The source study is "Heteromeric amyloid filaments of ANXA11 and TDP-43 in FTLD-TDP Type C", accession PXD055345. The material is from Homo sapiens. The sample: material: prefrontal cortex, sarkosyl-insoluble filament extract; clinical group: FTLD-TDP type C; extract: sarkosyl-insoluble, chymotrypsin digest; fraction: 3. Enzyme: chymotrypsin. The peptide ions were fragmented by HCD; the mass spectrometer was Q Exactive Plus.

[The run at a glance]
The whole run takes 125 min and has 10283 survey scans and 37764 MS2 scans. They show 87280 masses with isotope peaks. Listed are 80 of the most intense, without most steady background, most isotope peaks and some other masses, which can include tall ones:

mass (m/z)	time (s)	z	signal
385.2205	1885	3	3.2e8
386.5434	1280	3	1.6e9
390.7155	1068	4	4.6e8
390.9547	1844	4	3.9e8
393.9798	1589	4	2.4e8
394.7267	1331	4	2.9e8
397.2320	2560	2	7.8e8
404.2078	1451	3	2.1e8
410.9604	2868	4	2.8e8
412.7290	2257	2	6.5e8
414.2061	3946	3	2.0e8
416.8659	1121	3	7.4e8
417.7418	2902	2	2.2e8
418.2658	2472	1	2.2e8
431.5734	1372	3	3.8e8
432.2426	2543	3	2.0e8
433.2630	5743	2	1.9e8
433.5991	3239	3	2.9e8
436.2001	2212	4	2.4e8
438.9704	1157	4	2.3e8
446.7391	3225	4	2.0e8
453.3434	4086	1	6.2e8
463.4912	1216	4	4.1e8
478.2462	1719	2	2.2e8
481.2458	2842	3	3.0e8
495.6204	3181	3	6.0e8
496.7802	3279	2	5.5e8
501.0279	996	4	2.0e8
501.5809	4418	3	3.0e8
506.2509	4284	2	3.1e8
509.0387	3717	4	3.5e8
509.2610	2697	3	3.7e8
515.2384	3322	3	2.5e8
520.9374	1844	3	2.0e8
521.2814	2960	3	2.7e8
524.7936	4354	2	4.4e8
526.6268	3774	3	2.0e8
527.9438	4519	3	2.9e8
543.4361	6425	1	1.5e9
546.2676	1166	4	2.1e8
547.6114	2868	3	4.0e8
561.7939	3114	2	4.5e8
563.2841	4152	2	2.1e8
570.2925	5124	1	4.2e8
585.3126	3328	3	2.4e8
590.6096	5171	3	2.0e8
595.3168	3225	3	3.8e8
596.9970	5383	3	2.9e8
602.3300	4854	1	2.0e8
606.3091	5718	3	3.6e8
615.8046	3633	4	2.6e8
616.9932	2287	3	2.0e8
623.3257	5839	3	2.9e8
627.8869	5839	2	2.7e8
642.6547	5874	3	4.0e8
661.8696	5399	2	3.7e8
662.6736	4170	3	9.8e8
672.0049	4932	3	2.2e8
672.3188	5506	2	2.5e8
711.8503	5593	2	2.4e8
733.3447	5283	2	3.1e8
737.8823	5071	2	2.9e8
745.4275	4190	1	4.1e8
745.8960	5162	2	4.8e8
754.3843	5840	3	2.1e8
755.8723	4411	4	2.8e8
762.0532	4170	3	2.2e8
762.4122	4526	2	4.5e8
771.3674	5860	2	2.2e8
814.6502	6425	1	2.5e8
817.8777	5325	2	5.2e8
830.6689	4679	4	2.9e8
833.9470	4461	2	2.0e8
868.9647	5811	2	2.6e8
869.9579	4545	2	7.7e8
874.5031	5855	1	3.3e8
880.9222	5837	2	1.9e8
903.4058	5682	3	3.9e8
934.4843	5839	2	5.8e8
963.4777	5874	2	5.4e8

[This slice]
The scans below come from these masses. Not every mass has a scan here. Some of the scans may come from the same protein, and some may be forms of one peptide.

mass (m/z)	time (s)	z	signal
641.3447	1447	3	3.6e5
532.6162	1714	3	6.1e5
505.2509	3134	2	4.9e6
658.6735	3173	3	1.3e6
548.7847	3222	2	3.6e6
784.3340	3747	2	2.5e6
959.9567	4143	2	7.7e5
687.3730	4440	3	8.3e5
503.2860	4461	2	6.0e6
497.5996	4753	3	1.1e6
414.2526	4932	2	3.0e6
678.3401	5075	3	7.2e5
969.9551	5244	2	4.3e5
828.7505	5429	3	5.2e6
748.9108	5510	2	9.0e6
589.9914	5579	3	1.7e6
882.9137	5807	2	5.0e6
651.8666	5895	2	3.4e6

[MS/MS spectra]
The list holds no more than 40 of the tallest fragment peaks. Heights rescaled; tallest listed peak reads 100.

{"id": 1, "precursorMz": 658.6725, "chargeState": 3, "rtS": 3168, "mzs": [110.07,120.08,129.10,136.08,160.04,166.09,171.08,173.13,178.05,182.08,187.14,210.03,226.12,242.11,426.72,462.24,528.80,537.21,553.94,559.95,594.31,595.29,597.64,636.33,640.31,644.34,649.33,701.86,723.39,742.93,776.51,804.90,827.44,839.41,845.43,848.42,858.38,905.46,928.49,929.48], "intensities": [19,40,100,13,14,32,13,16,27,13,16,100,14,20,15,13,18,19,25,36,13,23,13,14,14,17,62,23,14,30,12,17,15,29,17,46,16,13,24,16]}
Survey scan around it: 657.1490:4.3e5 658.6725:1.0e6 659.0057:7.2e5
Match: no peptide assigned

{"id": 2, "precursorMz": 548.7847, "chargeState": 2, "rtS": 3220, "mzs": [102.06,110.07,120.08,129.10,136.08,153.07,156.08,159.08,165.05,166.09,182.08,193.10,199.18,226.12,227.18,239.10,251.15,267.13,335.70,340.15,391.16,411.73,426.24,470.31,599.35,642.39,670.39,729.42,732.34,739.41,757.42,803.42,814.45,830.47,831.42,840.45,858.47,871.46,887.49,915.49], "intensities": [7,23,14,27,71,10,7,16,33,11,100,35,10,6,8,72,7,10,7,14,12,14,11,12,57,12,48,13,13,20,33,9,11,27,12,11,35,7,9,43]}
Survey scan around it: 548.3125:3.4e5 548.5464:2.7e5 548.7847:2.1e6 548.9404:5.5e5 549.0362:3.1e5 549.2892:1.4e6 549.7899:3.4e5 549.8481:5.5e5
Match: RLSLEASTGY 99%
Source protein: Protein-glutamine gamma-glutamyltransferase 2 (TGM2, P21980)
Matched peaks:
182.08  y1+
239.10  y2+
340.15  y3+
470.31  b4+
599.35  b5+
670.39  b6+
335.70  b6++
757.42  b7+
858.47  b8+
915.49  b9+
739.41  b7-H2O+
840.45  b8-H2O+
642.39  a6+
729.42  a7+
830.47  a8+
887.49  a9+
159.08  internal-AS
102.06  Imm-E
136.08  Imm-Y

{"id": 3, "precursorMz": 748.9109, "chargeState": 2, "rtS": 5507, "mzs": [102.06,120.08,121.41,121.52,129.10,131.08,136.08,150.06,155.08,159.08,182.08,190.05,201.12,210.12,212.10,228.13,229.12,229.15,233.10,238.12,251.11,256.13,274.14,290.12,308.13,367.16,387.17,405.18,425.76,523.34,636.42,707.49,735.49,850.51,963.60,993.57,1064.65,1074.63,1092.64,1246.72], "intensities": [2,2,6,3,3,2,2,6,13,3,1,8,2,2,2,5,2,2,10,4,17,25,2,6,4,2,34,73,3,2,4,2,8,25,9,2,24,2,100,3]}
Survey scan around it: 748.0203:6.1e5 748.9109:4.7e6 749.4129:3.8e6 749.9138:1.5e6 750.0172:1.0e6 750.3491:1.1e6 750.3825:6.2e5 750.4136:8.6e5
Match: VPRAVLVDLEPGTM 90%
Matched peaks:
150.06  y1+
251.11  y2+
308.13  y3+
405.18  y4+
523.34  b5+
636.42  b6+
735.49  b7+
850.51  b8+
425.76  b8++
963.60  b9+
1092.64  b10+
1246.72  b12+
233.10  y2-H2O+
290.12  y3-H2O+
387.17  y4-H2O+
1074.63  b10-H2O+
707.49  a7+
1064.65  a10+
131.08  internal-GT-CO
155.08  internal-PG
159.08  internal-GT
201.12  internal-DL-CO
229.12  internal-DL
238.12  internal-PGT-H2O
256.13  internal-PGT
102.06  Imm-E

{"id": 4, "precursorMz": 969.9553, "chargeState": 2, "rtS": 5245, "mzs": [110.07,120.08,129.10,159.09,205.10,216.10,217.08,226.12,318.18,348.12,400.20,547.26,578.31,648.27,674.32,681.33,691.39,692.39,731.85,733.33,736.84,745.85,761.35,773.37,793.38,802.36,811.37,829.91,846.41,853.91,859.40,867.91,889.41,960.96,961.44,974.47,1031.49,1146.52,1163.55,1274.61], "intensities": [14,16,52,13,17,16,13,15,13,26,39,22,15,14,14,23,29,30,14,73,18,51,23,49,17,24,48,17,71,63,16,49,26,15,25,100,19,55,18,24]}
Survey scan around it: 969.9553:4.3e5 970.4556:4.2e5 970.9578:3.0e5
Match: RNEFGEIQGDKSEMIW 99%
Source protein: Protein-glutamine gamma-glutamyltransferase 2 (TGM2, P21980)
Matched peaks:
205.10  y1+
318.18  y2+
400.20  b3+
547.26  b4+
733.33  b6+
846.41  b7+
974.47  b8+
1031.49  b9+
1146.52  b10+
1274.61  b11+
681.33  b12++
745.85  b13++
811.37  b14++
867.91  b15++
761.35  y13-H2O++
736.84  b13-H2O++
802.36  b14-H2O++
859.40  b15-NH3++
960.96  p-H2O++
961.44  p-NH3++
217.08  internal-SE
348.12  internal-SEM
120.08  Imm-F
159.09  Imm-W

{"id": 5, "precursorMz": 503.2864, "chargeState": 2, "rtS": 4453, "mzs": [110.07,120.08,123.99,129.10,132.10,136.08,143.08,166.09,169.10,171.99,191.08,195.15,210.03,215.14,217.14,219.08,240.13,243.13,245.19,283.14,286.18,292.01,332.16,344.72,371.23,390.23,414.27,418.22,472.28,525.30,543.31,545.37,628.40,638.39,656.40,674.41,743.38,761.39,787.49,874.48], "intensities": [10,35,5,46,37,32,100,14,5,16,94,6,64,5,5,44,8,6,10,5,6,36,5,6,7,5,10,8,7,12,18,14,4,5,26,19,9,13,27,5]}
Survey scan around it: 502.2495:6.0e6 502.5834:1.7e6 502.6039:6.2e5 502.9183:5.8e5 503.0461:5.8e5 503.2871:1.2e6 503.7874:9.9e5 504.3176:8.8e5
Match: SMLEKTALL 99%
Source protein: Sideroflexin-5 (SFXN5, Q8TD22)
Matched peaks:
132.10  y1+
245.19  y2+
545.37  y5+
674.41  y6+
787.49  y7+
219.08  b2+
332.16  b3+
761.39  b7+
874.48  b8+
656.40  y6-H2O+
743.38  b7-H2O+
191.08  a2+
286.18  internal-TAL
371.23  internal-LEK
414.27  internal-KTAL
472.28  internal-LEKT

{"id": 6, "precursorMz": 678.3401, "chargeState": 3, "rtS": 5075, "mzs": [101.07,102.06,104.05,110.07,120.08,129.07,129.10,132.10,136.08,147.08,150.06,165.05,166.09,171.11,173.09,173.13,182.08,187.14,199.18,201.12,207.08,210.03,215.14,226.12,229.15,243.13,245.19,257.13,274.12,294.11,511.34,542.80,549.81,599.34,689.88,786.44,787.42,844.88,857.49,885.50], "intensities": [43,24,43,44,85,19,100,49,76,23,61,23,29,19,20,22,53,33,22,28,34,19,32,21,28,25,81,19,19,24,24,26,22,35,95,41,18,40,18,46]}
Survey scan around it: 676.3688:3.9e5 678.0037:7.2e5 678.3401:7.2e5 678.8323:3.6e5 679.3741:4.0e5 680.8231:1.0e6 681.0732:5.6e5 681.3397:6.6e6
Match: VGRVVSGMVNC[Carbamidomethyl]NDDQGVLL picked at isotope +1 90%
Source protein: Protein-glutamine gamma-glutamyltransferase 2 (TGM2, P21980)
Matched peaks:
132.10  y1+
245.19  y2+
511.34  b5+
786.44  b8+
885.50  b9+
844.88  b16++
129.10  a2+
101.07  Imm-Q
104.05  Imm-M

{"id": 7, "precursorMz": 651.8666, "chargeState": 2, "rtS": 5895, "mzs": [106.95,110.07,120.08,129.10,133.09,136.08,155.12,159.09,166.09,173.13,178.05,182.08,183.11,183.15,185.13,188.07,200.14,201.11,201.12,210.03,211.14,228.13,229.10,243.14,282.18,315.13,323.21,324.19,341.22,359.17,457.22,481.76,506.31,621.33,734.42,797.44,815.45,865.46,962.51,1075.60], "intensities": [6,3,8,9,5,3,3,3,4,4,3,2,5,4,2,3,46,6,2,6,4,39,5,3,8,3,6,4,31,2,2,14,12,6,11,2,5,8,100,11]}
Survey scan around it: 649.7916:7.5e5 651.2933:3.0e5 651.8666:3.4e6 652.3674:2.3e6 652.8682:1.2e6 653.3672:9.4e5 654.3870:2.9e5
Match: NLLPMLDALRF 99%
Source protein: CTD nuclear envelope phosphatase 1 (CTDNEP1, O95476)
Matched peaks:
166.09  y1+
506.31  y4+
621.33  y5+
734.42  y6+
865.46  y7+
962.51  y8+
481.76  y8++
1075.60  y9+
228.13  b2+
341.22  b3+
323.21  b3-H2O+
324.19  b3-NH3+
200.14  a2+
183.15  internal-LP-CO
185.13  internal-AL
201.11  internal-PM-CO
211.14  internal-LP
229.10  internal-PM
120.08  Imm-F

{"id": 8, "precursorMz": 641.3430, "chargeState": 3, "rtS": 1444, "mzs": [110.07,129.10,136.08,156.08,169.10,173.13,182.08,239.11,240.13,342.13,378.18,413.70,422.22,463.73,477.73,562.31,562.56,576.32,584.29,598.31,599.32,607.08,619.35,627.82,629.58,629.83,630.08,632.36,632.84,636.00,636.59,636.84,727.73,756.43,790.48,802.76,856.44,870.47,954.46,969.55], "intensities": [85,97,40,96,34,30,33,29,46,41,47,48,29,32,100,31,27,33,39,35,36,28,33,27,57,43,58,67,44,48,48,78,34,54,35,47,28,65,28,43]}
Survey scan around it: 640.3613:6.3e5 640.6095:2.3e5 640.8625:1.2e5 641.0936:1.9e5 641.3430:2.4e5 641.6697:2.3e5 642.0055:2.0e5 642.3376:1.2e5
Match: unassigned

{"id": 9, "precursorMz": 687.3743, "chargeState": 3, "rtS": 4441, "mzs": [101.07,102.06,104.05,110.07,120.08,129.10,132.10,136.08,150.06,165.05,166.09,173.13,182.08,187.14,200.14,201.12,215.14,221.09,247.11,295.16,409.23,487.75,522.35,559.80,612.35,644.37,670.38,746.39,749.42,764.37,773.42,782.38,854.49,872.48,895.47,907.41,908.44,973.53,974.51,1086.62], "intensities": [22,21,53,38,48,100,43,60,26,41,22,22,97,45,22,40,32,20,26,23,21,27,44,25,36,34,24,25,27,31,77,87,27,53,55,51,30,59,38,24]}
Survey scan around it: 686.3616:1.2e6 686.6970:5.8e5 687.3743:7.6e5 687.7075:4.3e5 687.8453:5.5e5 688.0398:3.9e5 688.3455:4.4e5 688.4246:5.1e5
Match: KKVAGM[Oxidation]DVELTVEERNLL 90%
Source protein: 14-3-3 protein epsilon (YWHAE, P62258)
Matched peaks:
132.10  y1+
644.37  y5+
773.42  y6+
872.48  y7+
973.53  y8+
1086.62  y9+
129.10  b2++
746.39  b7+
974.51  b9+
487.75  b9++
102.06  Imm-E
104.05  Imm-M

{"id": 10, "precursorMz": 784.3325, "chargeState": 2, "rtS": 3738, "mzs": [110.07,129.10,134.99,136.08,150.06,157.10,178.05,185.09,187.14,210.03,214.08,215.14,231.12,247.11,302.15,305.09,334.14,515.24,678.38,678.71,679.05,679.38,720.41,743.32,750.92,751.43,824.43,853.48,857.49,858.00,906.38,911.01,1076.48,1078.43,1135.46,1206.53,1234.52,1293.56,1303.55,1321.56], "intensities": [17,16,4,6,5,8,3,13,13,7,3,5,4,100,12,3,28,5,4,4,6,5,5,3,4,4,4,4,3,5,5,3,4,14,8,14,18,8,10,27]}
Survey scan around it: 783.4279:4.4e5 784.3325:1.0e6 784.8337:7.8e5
Match: GRWDNNYGDGVSPM 99%
Source protein: Protein-glutamine gamma-glutamyltransferase 2 (TGM2, P21980)
Matched peaks:
150.06  y1+
247.11  y2+
334.14  y3+
515.24  b4+
743.32  b6+
906.38  b7+
1078.43  b9+
1135.46  b10+
1234.52  b11+
1321.56  b12+
1303.55  b12-H2O+
1206.53  a11+
1293.56  a12+
129.10  internal-GV-CO
157.10  internal-GV
185.09  internal-SP
136.08  Imm-Y

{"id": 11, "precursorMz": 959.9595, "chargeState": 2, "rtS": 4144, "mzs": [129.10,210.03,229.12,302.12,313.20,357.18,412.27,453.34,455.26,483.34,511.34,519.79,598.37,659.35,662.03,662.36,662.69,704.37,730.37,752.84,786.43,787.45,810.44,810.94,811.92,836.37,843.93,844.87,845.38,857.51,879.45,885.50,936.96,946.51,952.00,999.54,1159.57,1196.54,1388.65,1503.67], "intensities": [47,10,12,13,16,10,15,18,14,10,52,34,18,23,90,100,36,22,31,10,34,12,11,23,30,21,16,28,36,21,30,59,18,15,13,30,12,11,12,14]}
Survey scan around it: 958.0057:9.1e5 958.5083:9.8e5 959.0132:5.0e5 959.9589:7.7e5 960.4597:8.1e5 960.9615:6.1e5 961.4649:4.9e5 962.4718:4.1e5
Match: VGRVVSGMVNC[Carbamidomethyl]NDDQGVL 99%
Source protein: Protein-glutamine gamma-glutamyltransferase 2 (TGM2, P21980)
Matched peaks:
313.20  b3+
412.27  b4+
511.34  b5+
598.37  b6+
786.43  b8+
885.50  b9+
999.54  b10+
1159.57  b11+
1388.65  b13+
1503.67  b14+
844.87  b16++
836.37  b16-NH3++
129.10  a2+
483.34  a5+
857.51  a9+
845.38  b16++ isotope

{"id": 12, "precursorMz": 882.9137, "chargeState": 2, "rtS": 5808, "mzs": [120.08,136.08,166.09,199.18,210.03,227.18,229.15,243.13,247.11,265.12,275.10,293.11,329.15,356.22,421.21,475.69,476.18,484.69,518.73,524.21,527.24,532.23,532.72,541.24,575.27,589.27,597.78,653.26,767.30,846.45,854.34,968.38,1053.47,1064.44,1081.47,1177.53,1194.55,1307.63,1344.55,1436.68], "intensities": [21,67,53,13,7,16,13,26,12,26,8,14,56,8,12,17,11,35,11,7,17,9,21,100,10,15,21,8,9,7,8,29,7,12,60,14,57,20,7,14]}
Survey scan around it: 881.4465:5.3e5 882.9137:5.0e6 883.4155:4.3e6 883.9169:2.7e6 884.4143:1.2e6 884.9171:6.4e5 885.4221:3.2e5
Match: NSAHDQNSNLLIEYF 99%
Source protein: Protein-glutamine gamma-glutamyltransferase 2 (TGM2, P21980)
Matched peaks:
166.09  y1+
329.15  y2+
653.26  b6+
767.30  b7+
854.34  b8+
968.38  b9+
484.69  b9++
1081.47  b10+
541.24  b10++
1194.55  b11+
597.78  b11++
1307.63  b12+
1436.68  b13+
475.69  b9-H2O++
476.18  b9-NH3++
1064.44  b10-NH3+
532.23  b10-H2O++
532.72  b10-NH3++
1177.53  b11-NH3+
589.27  b11-NH3++
1053.47  a10+
199.18  internal-LL-CO
227.18  internal-LL
243.13  internal-IE
265.12  internal-EY-CO
275.10  internal-EY-H2O
293.11  internal-EY
356.22  internal-LIE
120.08  Imm-F
136.08  Imm-Y

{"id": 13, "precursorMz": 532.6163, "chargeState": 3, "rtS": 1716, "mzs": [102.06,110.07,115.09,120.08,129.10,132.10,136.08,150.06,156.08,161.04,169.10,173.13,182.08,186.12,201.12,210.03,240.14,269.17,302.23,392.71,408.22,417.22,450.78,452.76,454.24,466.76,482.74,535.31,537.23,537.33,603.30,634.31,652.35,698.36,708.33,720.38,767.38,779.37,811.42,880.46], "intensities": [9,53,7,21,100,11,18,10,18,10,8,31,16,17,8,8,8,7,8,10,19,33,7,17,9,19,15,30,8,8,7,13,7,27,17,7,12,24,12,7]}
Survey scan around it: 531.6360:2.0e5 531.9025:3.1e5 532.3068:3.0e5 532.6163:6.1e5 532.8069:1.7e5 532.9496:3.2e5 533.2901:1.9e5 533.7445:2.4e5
Match: SLKNC[Carbamidomethyl]ILDDKRPH 99%
Source protein: Intermembrane lipid transfer protein VPS13A (VPS13A, Q96RL7)
Matched peaks:
156.08  y1+
537.33  y4+
269.17  y4++
652.35  y5+
767.38  y6+
880.46  y7+
634.31  y10++
698.36  y11++
201.12  b2+
603.30  b5+
173.13  a2+
110.07  Imm-H

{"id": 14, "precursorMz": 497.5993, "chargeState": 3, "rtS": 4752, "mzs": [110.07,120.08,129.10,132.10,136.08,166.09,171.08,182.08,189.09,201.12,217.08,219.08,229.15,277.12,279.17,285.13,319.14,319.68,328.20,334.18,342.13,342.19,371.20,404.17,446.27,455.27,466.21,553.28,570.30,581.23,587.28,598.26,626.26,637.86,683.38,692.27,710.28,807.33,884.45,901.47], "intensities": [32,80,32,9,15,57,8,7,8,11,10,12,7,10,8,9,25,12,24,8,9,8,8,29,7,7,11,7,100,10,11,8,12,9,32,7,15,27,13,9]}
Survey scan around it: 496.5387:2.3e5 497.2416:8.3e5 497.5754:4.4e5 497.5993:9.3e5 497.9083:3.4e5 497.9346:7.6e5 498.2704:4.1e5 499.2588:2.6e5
Match: TDVRDPSLKLAEF 90%
Source protein: Intermembrane lipid transfer protein VPS13A (VPS13A, Q96RL7)
Matched peaks:
166.09  y1+
637.86  y11++
217.08  b2+
587.28  b5+
884.45  b8+
277.12  y2-H2O+
285.13  b5-H2O++
189.09  a2+
371.20  internal-DVR
120.08  Imm-F
Likely interfering peptide: GQRLDLPEDFHY, charge 3, m/z 497.24; its peaks: y1+ 182.08, y2+ 319.14, b3+ 342.19, b4+ 455.27, y3+ 466.21, b5+ 570.30, y4+ 581.23, b6+ 683.38, y5+ 710.28, y6+ 807.33

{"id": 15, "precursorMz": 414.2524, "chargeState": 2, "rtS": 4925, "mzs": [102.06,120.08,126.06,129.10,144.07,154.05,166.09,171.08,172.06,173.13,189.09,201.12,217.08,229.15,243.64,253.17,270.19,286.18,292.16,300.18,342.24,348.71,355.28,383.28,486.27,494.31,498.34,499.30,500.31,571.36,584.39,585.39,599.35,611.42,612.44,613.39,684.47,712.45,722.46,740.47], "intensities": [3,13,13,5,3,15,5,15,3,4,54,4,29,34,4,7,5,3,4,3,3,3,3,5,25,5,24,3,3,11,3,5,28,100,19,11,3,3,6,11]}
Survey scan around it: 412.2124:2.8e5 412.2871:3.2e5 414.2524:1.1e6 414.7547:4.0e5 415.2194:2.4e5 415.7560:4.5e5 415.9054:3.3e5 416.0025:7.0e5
Match: SEIRLPL 99%
Source protein: Anillin (ANLN, Q9NQW6)
Matched peaks:
229.15  y2+
342.24  y3+
498.34  y4+
611.42  y5+
740.47  y6+
217.08  b2+
486.27  b4+
243.64  b4++
599.35  b5+
300.18  b5++
348.71  b6++
722.46  y6-H2O+
189.09  a2+
571.36  a5+
270.19  internal-IR
383.28  internal-IRL
102.06  Imm-E

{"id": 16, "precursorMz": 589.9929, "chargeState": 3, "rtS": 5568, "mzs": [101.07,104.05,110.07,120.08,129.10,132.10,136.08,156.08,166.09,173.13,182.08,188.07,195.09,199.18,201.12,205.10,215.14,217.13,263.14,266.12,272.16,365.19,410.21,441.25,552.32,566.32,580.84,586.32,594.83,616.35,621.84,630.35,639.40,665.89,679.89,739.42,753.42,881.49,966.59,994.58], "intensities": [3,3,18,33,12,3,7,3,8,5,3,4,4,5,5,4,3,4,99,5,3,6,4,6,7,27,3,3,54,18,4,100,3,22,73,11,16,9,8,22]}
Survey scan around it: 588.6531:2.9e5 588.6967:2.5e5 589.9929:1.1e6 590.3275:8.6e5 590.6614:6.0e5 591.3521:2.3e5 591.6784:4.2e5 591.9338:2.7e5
Match: RIQIQNQIHGAVFPF 99%
Source protein: Intermembrane lipid transfer protein VPS13A (VPS13A, Q96RL7)
Matched peaks:
166.09  y1+
263.14  y2+
410.21  y3+
639.40  b5+
881.49  b7+
441.25  b7++
994.58  b8+
566.32  b9++
594.83  b10++
630.35  b11++
679.89  b12++
586.32  b10-NH3++
621.84  b11-NH3++
966.59  a8+
195.09  internal-HG
266.12  internal-HGA
365.19  internal-HGAV
101.07  Imm-Q
110.07  Imm-H
120.08  Imm-F

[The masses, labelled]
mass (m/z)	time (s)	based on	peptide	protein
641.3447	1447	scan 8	unlabelled	-
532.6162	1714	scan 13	SLKNC[Carbamidomethyl]ILDDKRPH	VPS13A
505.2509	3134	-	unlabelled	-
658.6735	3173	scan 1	unlabelled	-
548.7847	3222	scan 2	RLSLEASTGY	TGM2
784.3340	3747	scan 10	GRWDNNYGDGVSPM	TGM2
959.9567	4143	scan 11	VGRVVSGMVNC[Carbamidomethyl]NDDQGVL	TGM2
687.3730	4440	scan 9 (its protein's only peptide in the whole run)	KKVAGM[Oxidation]DVELTVEERNLL	YWHAE (rests on one peptide)
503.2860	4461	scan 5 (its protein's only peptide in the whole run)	SMLEKTALL	SFXN5 (rests on one peptide)
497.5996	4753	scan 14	TDVRDPSLKLAEF	VPS13A
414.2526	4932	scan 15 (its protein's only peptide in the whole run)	SEIRLPL	ANLN (rests on one peptide)
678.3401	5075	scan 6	VGRVVSGMVNC[Carbamidomethyl]NDDQGVLL picked at isotope +1	TGM2
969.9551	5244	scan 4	RNEFGEIQGDKSEMIW	TGM2
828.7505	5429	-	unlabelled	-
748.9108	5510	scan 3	VPRAVLVDLEPGTM	-
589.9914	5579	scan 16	RIQIQNQIHGAVFPF	VPS13A
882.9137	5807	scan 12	NSAHDQNSNLLIEYF	TGM2
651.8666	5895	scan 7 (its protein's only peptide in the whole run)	NLLPMLDALRF	CTDNEP1 (rests on one peptide)

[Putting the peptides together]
- Scans 2, 4, 6, 10, 11 and 12: 6 peptides of Protein-glutamine gamma-glutamyltransferase 2 (TGM2, P21980). These scans cover residues 116-125, 220-252 and 302-332 of its 687 residues.
- Scans 13, 14 and 16: 3 peptides of Intermembrane lipid transfer protein VPS13A (VPS13A, Q96RL7). These scans cover residues 1418-1430, 1452-1464 and 2649-2663 of its 3174 residues.